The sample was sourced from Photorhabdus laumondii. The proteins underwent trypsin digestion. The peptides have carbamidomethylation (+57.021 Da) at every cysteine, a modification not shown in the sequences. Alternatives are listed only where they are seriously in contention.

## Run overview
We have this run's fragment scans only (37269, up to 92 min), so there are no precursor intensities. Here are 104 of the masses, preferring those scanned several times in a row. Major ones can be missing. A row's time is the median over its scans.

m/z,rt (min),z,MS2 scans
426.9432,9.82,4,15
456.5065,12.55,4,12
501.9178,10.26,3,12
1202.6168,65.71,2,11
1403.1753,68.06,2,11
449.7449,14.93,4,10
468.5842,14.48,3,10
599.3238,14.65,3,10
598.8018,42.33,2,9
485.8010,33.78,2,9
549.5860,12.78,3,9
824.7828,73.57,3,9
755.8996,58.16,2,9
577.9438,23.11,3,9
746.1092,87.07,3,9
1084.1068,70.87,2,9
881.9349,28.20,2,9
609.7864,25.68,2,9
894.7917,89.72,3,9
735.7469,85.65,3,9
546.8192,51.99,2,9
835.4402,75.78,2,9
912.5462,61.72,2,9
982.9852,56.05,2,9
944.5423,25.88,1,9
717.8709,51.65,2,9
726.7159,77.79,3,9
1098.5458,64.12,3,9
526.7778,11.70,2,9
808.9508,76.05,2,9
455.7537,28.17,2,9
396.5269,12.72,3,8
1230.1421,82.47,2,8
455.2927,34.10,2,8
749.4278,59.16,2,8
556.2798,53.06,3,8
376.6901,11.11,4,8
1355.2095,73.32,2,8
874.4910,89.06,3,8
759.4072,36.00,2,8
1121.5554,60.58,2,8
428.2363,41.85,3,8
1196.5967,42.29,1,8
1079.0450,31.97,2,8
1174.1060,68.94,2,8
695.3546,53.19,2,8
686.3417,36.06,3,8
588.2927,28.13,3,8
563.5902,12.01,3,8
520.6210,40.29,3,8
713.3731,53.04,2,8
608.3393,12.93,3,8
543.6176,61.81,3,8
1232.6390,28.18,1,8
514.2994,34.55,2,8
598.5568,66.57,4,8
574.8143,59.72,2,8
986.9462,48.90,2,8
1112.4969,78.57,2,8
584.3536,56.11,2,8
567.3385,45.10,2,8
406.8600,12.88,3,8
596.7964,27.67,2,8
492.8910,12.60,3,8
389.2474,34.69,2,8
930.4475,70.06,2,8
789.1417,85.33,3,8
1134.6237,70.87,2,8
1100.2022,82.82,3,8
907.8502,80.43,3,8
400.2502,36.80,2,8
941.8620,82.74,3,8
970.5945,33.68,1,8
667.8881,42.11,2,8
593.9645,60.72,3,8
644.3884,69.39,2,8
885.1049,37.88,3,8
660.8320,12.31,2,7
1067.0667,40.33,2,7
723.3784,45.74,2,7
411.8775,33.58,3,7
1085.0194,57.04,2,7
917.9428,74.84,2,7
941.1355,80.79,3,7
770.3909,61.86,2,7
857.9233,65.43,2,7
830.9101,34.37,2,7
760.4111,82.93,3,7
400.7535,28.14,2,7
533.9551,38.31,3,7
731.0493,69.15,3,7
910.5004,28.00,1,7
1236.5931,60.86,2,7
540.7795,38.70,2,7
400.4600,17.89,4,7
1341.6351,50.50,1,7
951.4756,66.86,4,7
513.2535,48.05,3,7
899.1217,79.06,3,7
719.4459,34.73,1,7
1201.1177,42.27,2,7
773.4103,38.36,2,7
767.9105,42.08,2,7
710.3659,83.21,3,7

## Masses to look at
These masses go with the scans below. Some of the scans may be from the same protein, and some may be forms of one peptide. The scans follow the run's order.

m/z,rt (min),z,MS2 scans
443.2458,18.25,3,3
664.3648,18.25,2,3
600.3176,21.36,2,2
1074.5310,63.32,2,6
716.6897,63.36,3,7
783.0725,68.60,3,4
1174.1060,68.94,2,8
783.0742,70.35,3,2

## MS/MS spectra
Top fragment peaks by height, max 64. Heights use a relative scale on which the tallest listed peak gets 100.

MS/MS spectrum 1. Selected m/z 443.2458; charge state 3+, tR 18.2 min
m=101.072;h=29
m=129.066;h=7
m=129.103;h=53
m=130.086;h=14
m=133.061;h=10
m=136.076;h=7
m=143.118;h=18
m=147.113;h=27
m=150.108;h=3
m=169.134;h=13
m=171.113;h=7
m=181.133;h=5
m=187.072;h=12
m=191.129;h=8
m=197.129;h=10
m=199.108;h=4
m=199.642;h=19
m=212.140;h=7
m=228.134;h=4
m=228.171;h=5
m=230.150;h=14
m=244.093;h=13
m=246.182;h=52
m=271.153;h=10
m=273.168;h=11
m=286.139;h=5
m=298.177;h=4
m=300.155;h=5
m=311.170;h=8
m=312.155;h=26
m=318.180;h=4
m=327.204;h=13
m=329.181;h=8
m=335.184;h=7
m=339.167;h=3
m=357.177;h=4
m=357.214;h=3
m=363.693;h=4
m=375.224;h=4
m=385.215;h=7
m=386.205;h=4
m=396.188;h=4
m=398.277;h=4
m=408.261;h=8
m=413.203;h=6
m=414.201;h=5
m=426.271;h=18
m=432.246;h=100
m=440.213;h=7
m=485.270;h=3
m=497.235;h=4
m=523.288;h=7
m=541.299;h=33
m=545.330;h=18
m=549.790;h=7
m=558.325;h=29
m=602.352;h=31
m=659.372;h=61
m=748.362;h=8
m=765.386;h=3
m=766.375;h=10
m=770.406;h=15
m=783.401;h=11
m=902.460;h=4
Leading candidate: KTPVDQGGIGEVK - 0.99
Fragment annotation: 147.113 y1; 246.182 y2; 375.224 y3; 432.246 y4; 545.330 y5; 273.168 y5^2; 602.352 y6; 659.372 y7; 902.460 y9; 549.790 y11^2; 230.150 b2; 327.204 b3; 426.271 b4; 541.299 b5; 271.153 b5^2; 335.184 b6^2; 363.693 b7^2; 783.401 b8; 129.103 y1-H2O; 130.086 y1-NH3; 228.171 y2-H2O; 357.214 y3-H2O; 770.406 y8-NH3; 385.215 y8-H2O^2; 212.140 b2-H2O; 408.261 b4-H2O; 523.288 b5-H2O; 765.386 b8-H2O; 766.375 b8-NH3; 398.277 a4; 143.118 internal GI-CO; 169.134 internal PV-CO; 171.113 internal GI; 187.072 internal GE; 197.129 internal PV; 199.108 internal TP; 228.134 internal GGI; 244.093 internal DQ; 286.139 internal GEV; 298.177 internal TPV; 300.155 internal IGE; 312.155 internal PVD; 357.177 internal GIGE; 413.203 internal TPVD; 440.213 internal PVDQ; 497.235 internal PVDQG; 101.072 imm(Q)

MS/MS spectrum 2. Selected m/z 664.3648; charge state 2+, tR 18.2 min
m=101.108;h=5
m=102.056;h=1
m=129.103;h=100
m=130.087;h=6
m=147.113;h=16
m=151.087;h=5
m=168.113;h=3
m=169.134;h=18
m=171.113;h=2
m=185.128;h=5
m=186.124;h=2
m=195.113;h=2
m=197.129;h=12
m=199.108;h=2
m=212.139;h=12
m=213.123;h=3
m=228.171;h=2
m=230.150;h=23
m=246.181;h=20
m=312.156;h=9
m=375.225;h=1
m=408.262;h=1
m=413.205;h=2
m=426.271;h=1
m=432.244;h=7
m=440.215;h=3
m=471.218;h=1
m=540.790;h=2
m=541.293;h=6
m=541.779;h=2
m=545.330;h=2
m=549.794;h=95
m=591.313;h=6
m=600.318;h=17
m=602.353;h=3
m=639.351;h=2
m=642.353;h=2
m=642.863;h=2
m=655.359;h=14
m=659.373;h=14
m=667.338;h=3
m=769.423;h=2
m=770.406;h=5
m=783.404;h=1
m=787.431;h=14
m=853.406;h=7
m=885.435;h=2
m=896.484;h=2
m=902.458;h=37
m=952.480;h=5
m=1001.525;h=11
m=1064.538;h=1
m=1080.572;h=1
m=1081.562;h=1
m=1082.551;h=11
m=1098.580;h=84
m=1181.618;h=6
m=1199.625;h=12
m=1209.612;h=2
Same neutral mass as scan 1, at another charge and at about the same time. Shared peaks include scan 1's y2, y3, y4, y5, y6, y7, y9 and y11^2.
Leading candidate: KTPVDQGGIGEVK - 0.99
Fragment annotation: 147.113 y1; 246.181 y2; 375.225 y3; 432.244 y4; 545.330 y5; 602.353 y6; 659.373 y7; 787.431 y8; 902.458 y9; 1001.525 y10; 1098.580 y11; 549.794 y11^2; 1199.625 y12; 600.318 y12^2; 230.150 b2; 426.271 b4; 783.404 b8; 896.484 b9; 1082.551 b11; 541.779 b11^2; 1181.618 b12; 591.313 b12^2; 129.103 y1-H2O; 130.087 y1-NH3; 228.171 y2-H2O; 642.353 y7-NH3; 769.423 y8-H2O; 770.406 y8-NH3; 885.435 y9-NH3; 1080.572 y11-H2O; 1081.562 y11-NH3; 540.790 y11-H2O^2; 212.139 b2-H2O; 213.123 b2-NH3; 408.262 b4-H2O; 1064.538 b11-H2O; 101.108 a1; 655.359 precursor-H2O^2; 169.134 internal PV-CO; 171.113 internal GI; 197.129 internal PV; 199.108 internal TP; 312.156 internal PVD; 413.205 internal TPVD; 440.215 internal PVDQ; 102.056 imm(E)

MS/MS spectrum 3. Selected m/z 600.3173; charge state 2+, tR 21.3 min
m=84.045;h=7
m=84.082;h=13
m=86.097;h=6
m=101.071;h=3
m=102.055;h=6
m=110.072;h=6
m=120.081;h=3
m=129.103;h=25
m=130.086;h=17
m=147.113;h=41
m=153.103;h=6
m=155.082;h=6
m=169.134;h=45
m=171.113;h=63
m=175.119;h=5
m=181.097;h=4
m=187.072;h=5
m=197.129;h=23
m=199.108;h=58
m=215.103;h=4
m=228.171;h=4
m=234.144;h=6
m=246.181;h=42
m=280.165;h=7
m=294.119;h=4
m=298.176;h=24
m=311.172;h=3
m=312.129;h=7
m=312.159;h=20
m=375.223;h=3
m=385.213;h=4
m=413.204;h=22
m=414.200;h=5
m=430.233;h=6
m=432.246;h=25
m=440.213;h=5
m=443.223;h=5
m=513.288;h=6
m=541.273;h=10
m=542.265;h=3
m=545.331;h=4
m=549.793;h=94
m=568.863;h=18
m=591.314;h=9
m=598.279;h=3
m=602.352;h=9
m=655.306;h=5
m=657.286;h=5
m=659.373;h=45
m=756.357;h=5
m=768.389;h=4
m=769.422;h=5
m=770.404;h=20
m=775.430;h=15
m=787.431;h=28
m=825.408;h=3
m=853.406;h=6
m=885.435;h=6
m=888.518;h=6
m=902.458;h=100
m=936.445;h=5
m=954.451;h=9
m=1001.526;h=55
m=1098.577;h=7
Compared with scan 2, this peptide measures about 128.09 Da lighter. The peaks in common include that scan's y5, y6, y7, y8, y9, y10, y11 and y11^2. Moved by the same mass: that scan's b4 to 298.176 (b3 here), b8 to 655.306 (b7 here), b9 to 768.389 (b8 here), b11 to 954.451 (b10 here).
Leading candidate: TPVDQGGIGEVK - 0.99
Fragment annotation: 147.113 y1; 246.181 y2; 375.223 y3; 432.246 y4; 545.331 y5; 602.352 y6; 659.373 y7; 787.431 y8; 902.458 y9; 1001.526 y10; 1098.577 y11; 549.793 y11^2; 199.108 b2; 298.176 b3; 413.204 b4; 598.279 b6; 655.306 b7; 768.389 b8; 825.408 b9; 954.451 b10; 129.103 y1-H2O; 130.086 y1-NH3; 228.171 y2-H2O; 769.422 y8-H2O; 770.404 y8-NH3; 385.213 y8-H2O^2; 885.435 y9-NH3; 443.223 y9-NH3^2; 181.097 b2-H2O; 280.165 b3-H2O; 936.445 b10-H2O; 171.113 a2; 591.314 precursor-H2O^2; 169.134 internal PV-CO; 187.072 internal GE; 197.129 internal PV; 215.103 internal VD; 312.159 internal PVD; 440.213 internal PVDQ; 84.045 imm(E-H2O); 84.082 imm(K-NH3); 86.097 imm(L/I); 101.071 imm(Q); 102.055 imm(E)

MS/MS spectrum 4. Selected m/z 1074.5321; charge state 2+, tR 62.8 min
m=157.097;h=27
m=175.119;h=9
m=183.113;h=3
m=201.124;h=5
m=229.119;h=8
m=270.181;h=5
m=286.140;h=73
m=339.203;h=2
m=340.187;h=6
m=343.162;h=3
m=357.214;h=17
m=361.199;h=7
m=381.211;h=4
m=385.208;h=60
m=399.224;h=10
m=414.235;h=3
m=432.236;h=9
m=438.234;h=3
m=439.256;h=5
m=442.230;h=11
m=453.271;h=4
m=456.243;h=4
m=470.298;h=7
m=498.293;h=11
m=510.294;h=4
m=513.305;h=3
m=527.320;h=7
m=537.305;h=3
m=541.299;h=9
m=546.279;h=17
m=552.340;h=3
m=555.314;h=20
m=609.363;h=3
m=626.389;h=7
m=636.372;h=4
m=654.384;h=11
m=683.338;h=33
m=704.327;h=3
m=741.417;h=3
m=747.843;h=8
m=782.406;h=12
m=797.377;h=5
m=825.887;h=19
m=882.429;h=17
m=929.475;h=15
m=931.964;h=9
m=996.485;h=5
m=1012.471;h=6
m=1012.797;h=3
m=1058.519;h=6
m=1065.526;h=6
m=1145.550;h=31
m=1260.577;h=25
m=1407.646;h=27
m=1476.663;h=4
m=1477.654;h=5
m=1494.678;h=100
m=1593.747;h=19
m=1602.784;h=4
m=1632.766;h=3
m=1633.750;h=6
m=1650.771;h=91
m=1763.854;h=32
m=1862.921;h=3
Leading candidate: GVEVIGVSFDSEFVHNAWR - 0.99
Fragment annotation: 175.119 y1; 361.199 y2; 432.236 y3; 546.279 y4; 683.338 y5; 782.406 y6; 929.475 y7; 1058.519 y8; 1145.550 y9; 1260.577 y10; 1407.646 y11; 704.327 y11^2; 1494.678 y12; 747.843 y12^2; 1593.747 y13; 797.377 y13^2; 1650.771 y14; 825.887 y14^2; 1763.854 y15; 882.429 y15^2; 1862.921 y16; 931.964 y16^2; 996.485 y17^2; 157.097 b2; 286.140 b3; 385.208 b4; 498.293 b5; 555.314 b6; 654.384 b7; 741.417 b8; 1602.784 b15; 1476.663 y12-H2O; 1477.654 y12-NH3; 1632.766 y14-H2O; 1633.750 y14-NH3; 537.305 b6-H2O; 636.372 b7-H2O; 357.214 a4; 470.298 a5; 527.320 a6; 626.389 a7; 1065.526 precursor-H2O^2; 201.124 internal VE-CO; 229.119 internal VE; 270.181 internal VIG; 399.224 internal EVIG

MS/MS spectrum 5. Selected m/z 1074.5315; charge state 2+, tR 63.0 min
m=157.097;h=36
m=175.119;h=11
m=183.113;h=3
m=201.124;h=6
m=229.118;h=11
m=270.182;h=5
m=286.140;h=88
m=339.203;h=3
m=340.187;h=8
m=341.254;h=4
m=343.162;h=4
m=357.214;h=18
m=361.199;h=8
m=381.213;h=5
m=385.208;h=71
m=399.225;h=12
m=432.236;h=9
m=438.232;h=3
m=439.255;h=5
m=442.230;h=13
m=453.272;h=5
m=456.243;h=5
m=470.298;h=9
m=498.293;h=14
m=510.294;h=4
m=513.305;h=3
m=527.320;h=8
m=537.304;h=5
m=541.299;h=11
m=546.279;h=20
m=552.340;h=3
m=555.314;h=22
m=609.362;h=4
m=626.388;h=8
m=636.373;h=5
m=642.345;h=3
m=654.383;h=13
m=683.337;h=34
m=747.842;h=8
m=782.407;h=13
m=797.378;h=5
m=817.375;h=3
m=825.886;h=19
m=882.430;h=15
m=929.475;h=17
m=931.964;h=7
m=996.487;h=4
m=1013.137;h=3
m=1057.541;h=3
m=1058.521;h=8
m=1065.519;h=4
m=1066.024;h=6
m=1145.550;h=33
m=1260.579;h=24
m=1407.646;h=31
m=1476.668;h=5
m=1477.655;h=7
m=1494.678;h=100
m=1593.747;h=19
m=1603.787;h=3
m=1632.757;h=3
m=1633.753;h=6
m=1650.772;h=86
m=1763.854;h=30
Same precursor as scan 4 and at about the same time. The peaks in common include scan 4's y13, y13^2, y14, y14^2, y15, y15^2, y16^2 and y17^2.
Leading candidate: GVEVIGVSFDSEFVHNAWR - 0.99
Fragment annotation: 175.119 y1; 361.199 y2; 432.236 y3; 546.279 y4; 683.337 y5; 782.407 y6; 929.475 y7; 1058.521 y8; 1145.550 y9; 1260.579 y10; 1407.646 y11; 1494.678 y12; 747.842 y12^2; 1593.747 y13; 797.378 y13^2; 1650.772 y14; 825.886 y14^2; 1763.854 y15; 882.430 y15^2; 931.964 y16^2; 996.487 y17^2; 157.097 b2; 286.140 b3; 385.208 b4; 498.293 b5; 555.314 b6; 654.383 b7; 1476.668 y12-H2O; 1477.655 y12-NH3; 1632.757 y14-H2O; 1633.753 y14-NH3; 817.375 y14-NH3^2; 537.304 b6-H2O; 636.373 b7-H2O; 357.214 a4; 470.298 a5; 527.320 a6; 626.388 a7; 1065.519 precursor-H2O^2; 1066.024 precursor-NH3^2; 201.124 internal VE-CO; 229.118 internal VE; 270.182 internal VIG; 399.225 internal EVIG

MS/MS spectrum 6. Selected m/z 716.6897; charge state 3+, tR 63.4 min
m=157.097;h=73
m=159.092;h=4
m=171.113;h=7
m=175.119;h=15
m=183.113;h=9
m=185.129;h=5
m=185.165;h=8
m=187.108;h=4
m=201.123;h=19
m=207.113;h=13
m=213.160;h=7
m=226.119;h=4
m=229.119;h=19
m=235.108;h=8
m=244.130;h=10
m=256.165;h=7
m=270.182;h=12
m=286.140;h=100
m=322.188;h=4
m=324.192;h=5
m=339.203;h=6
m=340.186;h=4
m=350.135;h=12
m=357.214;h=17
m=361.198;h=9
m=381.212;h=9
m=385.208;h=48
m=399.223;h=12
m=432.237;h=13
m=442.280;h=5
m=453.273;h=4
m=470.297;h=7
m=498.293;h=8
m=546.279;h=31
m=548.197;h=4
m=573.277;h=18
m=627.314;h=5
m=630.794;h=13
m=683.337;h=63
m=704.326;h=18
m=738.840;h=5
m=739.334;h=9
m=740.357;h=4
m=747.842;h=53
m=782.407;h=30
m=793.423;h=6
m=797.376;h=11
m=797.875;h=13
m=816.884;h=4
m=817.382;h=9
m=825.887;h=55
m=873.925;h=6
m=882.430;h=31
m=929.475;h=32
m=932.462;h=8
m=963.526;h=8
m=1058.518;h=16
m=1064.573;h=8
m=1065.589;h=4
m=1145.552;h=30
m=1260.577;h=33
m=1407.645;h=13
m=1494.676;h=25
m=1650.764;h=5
Same neutral mass as scan 5, in a different charge state and at about the same time. The peaks in common include scan 5's y10, y11, y12, y12^2, y13^2, y14, y14^2 and y15^2.
Leading candidate: GVEVIGVSFDSEFVHNAWR - 0.99
Fragment annotation: 175.119 y1; 361.198 y2; 432.237 y3; 546.279 y4; 683.337 y5; 782.407 y6; 929.475 y7; 1058.518 y8; 1145.552 y9; 573.277 y9^2; 1260.577 y10; 630.794 y10^2; 1407.645 y11; 704.326 y11^2; 1494.676 y12; 747.842 y12^2; 797.376 y13^2; 1650.764 y14; 825.887 y14^2; 882.430 y15^2; 157.097 b2; 286.140 b3; 385.208 b4; 498.293 b5; 738.840 y12-H2O^2; 739.334 y12-NH3^2; 816.884 y14-H2O^2; 817.382 y14-NH3^2; 357.214 a4; 470.297 a5; 171.113 internal IG; 185.165 internal VI-CO; 187.108 internal VS; 201.123 internal VE-CO; 207.113 internal SF-CO; 213.160 internal VI; 226.119 internal GVS-H2O; 229.119 internal VE; 235.108 internal SF; 244.130 internal GVS; 270.182 internal VIG; 350.135 internal SFD; 399.223 internal EVIG; 159.092 imm(W); 797.875 y13^2 13C

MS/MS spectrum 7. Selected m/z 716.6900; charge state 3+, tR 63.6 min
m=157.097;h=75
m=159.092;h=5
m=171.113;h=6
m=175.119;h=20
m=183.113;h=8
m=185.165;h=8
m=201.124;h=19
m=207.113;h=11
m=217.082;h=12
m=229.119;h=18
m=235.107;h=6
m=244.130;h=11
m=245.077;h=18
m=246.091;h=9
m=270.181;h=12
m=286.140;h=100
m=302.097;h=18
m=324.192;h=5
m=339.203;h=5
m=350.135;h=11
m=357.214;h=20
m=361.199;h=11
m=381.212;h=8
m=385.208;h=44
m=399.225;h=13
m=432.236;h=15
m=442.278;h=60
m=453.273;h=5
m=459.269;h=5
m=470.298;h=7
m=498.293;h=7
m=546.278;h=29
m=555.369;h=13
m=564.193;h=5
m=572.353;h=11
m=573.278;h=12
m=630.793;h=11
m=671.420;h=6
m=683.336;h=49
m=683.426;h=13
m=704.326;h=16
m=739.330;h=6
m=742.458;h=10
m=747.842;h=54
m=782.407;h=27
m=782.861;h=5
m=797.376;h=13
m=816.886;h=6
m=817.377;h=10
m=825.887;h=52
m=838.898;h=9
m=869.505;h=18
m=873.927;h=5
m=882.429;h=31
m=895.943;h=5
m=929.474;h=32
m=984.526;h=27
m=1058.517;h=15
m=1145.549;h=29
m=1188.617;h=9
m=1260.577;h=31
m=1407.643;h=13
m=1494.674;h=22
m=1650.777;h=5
Same neutral mass as scan 5, at another charge. Recurring here: that scan's y10, y11, y12, y12^2, y13^2, y14, y14^2 and y15^2.
Leading candidate: GVEVIGVSFDSEFVHNAWR - 0.99
Fragment annotation: 175.119 y1; 361.199 y2; 432.236 y3; 546.278 y4; 683.336 y5; 782.407 y6; 929.474 y7; 1058.517 y8; 1145.549 y9; 573.278 y9^2; 1260.577 y10; 630.793 y10^2; 1407.643 y11; 704.326 y11^2; 1494.674 y12; 747.842 y12^2; 797.376 y13^2; 1650.777 y14; 825.887 y14^2; 882.429 y15^2; 157.097 b2; 286.140 b3; 385.208 b4; 498.293 b5; 739.330 y12-NH3^2; 816.886 y14-H2O^2; 817.377 y14-NH3^2; 357.214 a4; 470.298 a5; 171.113 internal IG; 201.124 internal VE-CO; 207.113 internal SF-CO; 217.082 internal SE; 229.119 internal VE; 235.107 internal SF; 244.130 internal GVS; 270.181 internal VIG; 350.135 internal SFD; 399.225 internal EVIG; 159.092 imm(W)

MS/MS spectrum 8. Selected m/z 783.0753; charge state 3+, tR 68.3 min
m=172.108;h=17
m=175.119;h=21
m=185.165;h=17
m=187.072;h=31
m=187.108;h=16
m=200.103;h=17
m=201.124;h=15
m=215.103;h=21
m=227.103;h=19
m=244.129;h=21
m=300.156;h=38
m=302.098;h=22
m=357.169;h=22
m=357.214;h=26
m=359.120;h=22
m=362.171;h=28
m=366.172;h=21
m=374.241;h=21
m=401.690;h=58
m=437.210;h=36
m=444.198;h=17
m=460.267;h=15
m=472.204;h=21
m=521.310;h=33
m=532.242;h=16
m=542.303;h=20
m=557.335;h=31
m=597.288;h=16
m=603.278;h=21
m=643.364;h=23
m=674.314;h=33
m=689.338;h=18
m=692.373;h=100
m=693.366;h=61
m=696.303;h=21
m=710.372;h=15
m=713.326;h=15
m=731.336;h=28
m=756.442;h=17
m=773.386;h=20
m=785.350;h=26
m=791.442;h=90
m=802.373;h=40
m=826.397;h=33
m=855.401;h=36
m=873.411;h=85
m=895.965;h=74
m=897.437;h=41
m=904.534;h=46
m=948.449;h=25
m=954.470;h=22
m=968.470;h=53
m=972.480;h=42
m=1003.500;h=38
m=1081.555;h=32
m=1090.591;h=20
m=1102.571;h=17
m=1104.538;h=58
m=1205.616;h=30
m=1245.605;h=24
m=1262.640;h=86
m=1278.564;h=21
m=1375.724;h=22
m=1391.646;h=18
Leading candidate: QAPDFTAAAVLGN(+0.98)GEIVGNFNLK - 0.90
Fragment annotation: 374.241 y3; 521.310 y4; 692.373 y6; 791.442 y7; 904.534 y8; 1090.591 y10; 1205.616 y11; 1262.640 y12; 1375.724 y13; 200.103 b2; 731.336 b7; 802.373 b8; 873.411 b9; 972.480 b10; 357.214 y3-NH3; 1245.605 y12-NH3; 713.326 b7-H2O; 785.350 b8-NH3; 855.401 b9-H2O; 954.470 b10-H2O; 172.108 a2; 187.072 internal GE; 244.129 internal TAA; 300.156 internal GEI; 302.098 internal N(+0.98)GE; 359.120 internal GN(+0.98)GE; 532.242 internal PDFTA; 603.278 internal PDFTAA; 693.366 y6 13C

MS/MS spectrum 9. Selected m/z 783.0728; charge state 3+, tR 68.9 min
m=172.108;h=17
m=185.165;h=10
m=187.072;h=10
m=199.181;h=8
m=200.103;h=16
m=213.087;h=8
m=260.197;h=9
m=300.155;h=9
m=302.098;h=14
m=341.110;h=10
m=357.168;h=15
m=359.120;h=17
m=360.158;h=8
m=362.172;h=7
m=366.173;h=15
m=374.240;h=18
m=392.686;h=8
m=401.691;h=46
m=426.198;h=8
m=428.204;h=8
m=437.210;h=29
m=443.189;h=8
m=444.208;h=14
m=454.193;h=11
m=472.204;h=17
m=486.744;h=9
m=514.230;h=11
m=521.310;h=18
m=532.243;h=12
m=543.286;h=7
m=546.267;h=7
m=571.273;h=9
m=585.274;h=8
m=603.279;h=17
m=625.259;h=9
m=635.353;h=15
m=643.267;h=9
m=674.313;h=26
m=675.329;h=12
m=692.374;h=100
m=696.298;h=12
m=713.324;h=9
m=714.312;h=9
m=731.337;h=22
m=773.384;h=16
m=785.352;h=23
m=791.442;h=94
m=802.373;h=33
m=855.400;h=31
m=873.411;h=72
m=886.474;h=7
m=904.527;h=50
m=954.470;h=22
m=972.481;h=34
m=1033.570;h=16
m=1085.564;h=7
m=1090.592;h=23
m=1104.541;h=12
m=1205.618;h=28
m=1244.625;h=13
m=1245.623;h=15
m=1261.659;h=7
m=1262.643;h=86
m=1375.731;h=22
Same precursor as scan 8. Recurring here: that scan's y4, y6, y7, y8, y10, y11, y12 and y13.
Leading candidate: QAPDFTAAAVLGN(+0.98)GEIVGNFNLK - 0.98
Fragment annotation: 260.197 y2; 374.240 y3; 521.310 y4; 635.353 y5; 692.374 y6; 791.442 y7; 904.527 y8; 1033.570 y9; 1090.592 y10; 1205.618 y11; 1262.643 y12; 1375.731 y13; 200.103 b2; 731.337 b7; 802.373 b8; 873.411 b9; 972.481 b10; 1085.564 b11; 1244.625 y12-H2O; 1245.623 y12-NH3; 886.474 y18-NH3^2; 643.267 b6-NH3; 713.324 b7-H2O; 714.312 b7-NH3; 785.352 b8-NH3; 855.400 b9-H2O; 954.470 b10-H2O; 172.108 a2; 187.072 internal GE; 213.087 internal PD; 300.155 internal GEI; 302.098 internal N(+0.98)GE; 359.120 internal GN(+0.98)GE; 360.158 internal PDF; 532.243 internal PDFTA; 603.279 internal PDFTAA

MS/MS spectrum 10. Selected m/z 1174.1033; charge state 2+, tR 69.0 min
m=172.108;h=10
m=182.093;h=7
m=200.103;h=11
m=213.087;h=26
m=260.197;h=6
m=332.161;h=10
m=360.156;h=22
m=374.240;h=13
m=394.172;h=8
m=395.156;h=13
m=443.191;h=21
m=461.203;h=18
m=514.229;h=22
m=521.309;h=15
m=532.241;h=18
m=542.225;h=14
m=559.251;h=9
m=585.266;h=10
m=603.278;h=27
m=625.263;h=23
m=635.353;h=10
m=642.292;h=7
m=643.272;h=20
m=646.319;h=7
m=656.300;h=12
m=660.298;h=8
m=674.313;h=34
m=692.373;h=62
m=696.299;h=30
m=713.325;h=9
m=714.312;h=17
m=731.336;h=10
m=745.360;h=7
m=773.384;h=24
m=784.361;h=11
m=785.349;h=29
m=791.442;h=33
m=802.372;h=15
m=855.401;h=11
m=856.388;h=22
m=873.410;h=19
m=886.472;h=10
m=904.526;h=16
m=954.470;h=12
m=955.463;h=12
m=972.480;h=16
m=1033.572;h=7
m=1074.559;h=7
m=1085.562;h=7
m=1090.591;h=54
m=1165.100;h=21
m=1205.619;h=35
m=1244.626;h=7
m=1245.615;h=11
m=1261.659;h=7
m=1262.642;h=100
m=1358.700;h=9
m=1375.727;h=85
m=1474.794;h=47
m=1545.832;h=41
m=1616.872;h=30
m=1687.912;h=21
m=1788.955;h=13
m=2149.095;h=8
Same neutral mass as scan 9, in a different charge state and at about the same time. The peaks in common include scan 9's y6, y7, y8, y9, y10, y11, y12 and y13.
Leading candidate: QAPDFTAAAVLGN(+0.98)GEIVGNFNLK - 0.98
Fragment annotation: 260.197 y2; 374.240 y3; 521.309 y4; 635.353 y5; 692.373 y6; 791.442 y7; 904.526 y8; 1033.572 y9; 1090.591 y10; 1205.619 y11; 1262.642 y12; 1375.727 y13; 1474.794 y14; 1545.832 y15; 1616.872 y16; 1687.912 y17; 1788.955 y18; 1074.559 y21^2; 200.103 b2; 559.251 b5; 660.298 b6; 731.336 b7; 802.372 b8; 873.410 b9; 972.480 b10; 1085.562 b11; 1244.626 y12-H2O; 1245.615 y12-NH3; 1358.700 y13-NH3; 886.472 y18-NH3^2; 182.093 b2-H2O; 394.172 b4-H2O; 395.156 b4-NH3; 542.225 b5-NH3; 642.292 b6-H2O; 643.272 b6-NH3; 713.325 b7-H2O; 714.312 b7-NH3; 784.361 b8-H2O; 785.349 b8-NH3; 855.401 b9-H2O; 856.388 b9-NH3; 954.470 b10-H2O; 172.108 a2; 1165.100 precursor-H2O^2; 213.087 internal PD; 360.156 internal PDF; 461.203 internal PDFT; 532.241 internal PDFTA; 603.278 internal PDFTAA; 955.463 b10-H2O 13C

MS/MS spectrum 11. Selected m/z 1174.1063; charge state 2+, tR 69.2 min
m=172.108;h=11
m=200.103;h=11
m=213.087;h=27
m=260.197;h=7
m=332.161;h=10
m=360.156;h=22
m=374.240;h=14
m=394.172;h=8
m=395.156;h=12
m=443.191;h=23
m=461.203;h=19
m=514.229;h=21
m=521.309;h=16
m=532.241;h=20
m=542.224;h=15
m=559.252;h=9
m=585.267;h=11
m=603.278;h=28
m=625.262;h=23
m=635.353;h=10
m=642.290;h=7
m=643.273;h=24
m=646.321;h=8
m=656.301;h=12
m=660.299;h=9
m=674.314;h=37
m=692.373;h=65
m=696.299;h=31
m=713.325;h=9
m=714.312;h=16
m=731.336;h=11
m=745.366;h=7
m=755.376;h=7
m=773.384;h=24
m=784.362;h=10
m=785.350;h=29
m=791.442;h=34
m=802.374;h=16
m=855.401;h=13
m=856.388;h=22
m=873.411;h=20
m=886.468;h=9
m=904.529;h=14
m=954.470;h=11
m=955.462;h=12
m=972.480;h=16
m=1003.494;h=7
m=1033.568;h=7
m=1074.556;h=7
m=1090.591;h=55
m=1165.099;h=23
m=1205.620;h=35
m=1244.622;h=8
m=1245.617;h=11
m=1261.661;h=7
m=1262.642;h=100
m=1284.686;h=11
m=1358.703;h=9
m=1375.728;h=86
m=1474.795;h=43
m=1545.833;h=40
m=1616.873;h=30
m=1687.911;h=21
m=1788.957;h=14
The same neutral mass as scan 9, at another charge and at about the same time. Shared peaks include that scan's y6, y7, y8, y9, y10, y11, y12 and y13.
Leading candidate: QAPDFTAAAVLGN(+0.98)GEIVGNFNLK - 0.99
Fragment annotation: 260.197 y2; 374.240 y3; 521.309 y4; 635.353 y5; 692.373 y6; 791.442 y7; 904.529 y8; 1033.568 y9; 1090.591 y10; 1205.620 y11; 1262.642 y12; 1375.728 y13; 1474.795 y14; 1545.833 y15; 1616.873 y16; 1687.911 y17; 1788.957 y18; 1074.556 y21^2; 200.103 b2; 559.252 b5; 660.299 b6; 731.336 b7; 802.374 b8; 873.411 b9; 972.480 b10; 1244.622 y12-H2O; 1245.617 y12-NH3; 1358.703 y13-NH3; 886.468 y18-NH3^2; 394.172 b4-H2O; 395.156 b4-NH3; 542.224 b5-NH3; 642.290 b6-H2O; 643.273 b6-NH3; 713.325 b7-H2O; 714.312 b7-NH3; 784.362 b8-H2O; 785.350 b8-NH3; 855.401 b9-H2O; 856.388 b9-NH3; 954.470 b10-H2O; 955.462 b10-NH3; 172.108 a2; 1165.099 precursor-H2O^2; 213.087 internal PD; 360.156 internal PDF; 461.203 internal PDFT; 532.241 internal PDFTA; 603.278 internal PDFTAA

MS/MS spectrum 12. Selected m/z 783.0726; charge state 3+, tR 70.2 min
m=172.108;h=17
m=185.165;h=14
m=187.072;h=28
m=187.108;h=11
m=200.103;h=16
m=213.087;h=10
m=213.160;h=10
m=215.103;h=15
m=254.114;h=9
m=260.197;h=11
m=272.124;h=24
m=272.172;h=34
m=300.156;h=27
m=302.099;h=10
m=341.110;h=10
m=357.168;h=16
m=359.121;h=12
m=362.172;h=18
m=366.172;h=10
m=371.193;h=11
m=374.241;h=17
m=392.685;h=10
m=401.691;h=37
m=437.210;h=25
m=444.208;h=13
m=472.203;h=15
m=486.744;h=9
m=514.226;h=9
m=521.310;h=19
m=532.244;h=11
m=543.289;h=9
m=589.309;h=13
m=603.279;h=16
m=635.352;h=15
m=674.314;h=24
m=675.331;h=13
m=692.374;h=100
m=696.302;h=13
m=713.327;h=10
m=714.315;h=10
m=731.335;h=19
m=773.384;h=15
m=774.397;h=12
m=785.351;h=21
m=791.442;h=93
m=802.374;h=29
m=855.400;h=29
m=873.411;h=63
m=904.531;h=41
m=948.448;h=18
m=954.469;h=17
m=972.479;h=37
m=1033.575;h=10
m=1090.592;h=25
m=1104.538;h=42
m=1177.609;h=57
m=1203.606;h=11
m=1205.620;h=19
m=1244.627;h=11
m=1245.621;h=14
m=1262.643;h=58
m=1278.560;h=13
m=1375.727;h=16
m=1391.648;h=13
Same precursor as scan 9. The peaks in common include scan 9's y6, y7, y8, y9, y10, y11, y12 and y13.
Leading candidate: QAPDFTAAAVLGN(+0.98)GEIVGNFNLK - 0.98
Fragment annotation: 260.197 y2; 374.241 y3; 521.310 y4; 635.352 y5; 692.374 y6; 791.442 y7; 904.531 y8; 1033.575 y9; 1090.592 y10; 1205.620 y11; 1262.643 y12; 1375.727 y13; 200.103 b2; 731.335 b7; 802.374 b8; 873.411 b9; 972.479 b10; 1244.627 y12-H2O; 1245.621 y12-NH3; 713.327 b7-H2O; 714.315 b7-NH3; 785.351 b8-NH3; 855.400 b9-H2O; 954.469 b10-H2O; 172.108 a2; 185.165 internal VL-CO; 187.072 internal GE; 213.087 internal PD; 213.160 internal VL; 300.156 internal GEI; 302.099 internal N(+0.98)GE; 359.121 internal GN(+0.98)GE; 532.244 internal PDFTA; 603.279 internal PDFTAA

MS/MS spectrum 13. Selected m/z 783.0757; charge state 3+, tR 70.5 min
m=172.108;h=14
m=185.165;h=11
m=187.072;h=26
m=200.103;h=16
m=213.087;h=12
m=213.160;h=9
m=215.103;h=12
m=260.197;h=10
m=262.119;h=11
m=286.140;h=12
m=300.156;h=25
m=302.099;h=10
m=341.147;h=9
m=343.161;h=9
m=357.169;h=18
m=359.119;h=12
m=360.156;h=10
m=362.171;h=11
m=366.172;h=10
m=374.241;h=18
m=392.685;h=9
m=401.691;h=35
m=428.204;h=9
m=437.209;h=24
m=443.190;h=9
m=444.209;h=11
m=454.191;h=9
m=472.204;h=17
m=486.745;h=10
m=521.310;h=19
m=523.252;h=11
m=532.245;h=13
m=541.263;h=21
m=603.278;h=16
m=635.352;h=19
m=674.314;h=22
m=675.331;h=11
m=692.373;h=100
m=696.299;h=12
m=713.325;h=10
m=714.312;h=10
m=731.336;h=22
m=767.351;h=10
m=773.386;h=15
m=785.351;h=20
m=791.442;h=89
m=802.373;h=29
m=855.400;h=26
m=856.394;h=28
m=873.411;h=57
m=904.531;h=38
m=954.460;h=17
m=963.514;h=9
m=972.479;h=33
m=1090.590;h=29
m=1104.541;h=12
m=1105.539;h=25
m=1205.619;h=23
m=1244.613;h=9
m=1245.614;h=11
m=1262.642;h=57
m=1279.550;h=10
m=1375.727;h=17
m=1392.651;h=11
The same precursor as scan 8, but 2 min later. Recurring here: scan 8's y4, y6, y7, y8, y10, y11, y12 and y13.
Leading candidate: QAPDFTAAAVLGN(+0.98)GEIVGNFNLK - 0.90
Fragment annotation: 260.197 y2; 374.241 y3; 521.310 y4; 635.352 y5; 692.373 y6; 791.442 y7; 904.531 y8; 1090.590 y10; 1205.619 y11; 1262.642 y12; 1375.727 y13; 200.103 b2; 731.336 b7; 802.373 b8; 873.411 b9; 972.479 b10; 1245.614 y12-NH3; 713.325 b7-H2O; 714.312 b7-NH3; 785.351 b8-NH3; 855.400 b9-H2O; 954.460 b10-H2O; 172.108 a2; 185.165 internal VL-CO; 187.072 internal GE; 213.087 internal PD; 213.160 internal VL; 262.119 internal NF; 286.140 internal LGN(+0.98); 300.156 internal GEI; 302.099 internal N(+0.98)GE; 343.161 internal LGN(+0.98)G; 359.119 internal GN(+0.98)GE; 360.156 internal PDF; 532.245 internal PDFTA; 603.278 internal PDFTAA; 856.394 b9-H2O 13C

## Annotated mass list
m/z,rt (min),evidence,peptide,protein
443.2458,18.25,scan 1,KTPVDQGGIGEVK,Thioredoxin peroxidase (A0A6L9JIT7)
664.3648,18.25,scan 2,KTPVDQGGIGEVK,Thioredoxin peroxidase (A0A6L9JIT7)
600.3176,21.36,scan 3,TPVDQGGIGEVK,Thioredoxin peroxidase (A0A6L9JIT7)
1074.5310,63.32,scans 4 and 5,GVEVIGVSFDSEFVHNAWR,Thioredoxin peroxidase (A0A6L9JIT7)
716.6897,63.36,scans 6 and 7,GVEVIGVSFDSEFVHNAWR,Thioredoxin peroxidase (A0A6L9JIT7)
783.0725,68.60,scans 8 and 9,QAPDFTAAAVLGN(+0.98)GEIVGNFNLK,Thioredoxin peroxidase (A0A6L9JIT7)
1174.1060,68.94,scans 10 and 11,QAPDFTAAAVLGN(+0.98)GEIVGNFNLK,Thioredoxin peroxidase (A0A6L9JIT7)
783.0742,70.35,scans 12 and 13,QAPDFTAAAVLGN(+0.98)GEIVGNFNLK,Thioredoxin peroxidase (A0A6L9JIT7)

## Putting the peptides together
- Scans 1, 2, 3, 4, 5, 6, 7, 8, 9, 10, 11, 12 and 13: 4 peptides of Thioredoxin peroxidase (GPY51_09470, A0A6L9JIT7). These scans cover residues 7-29 and 68-99 of its 200 residues.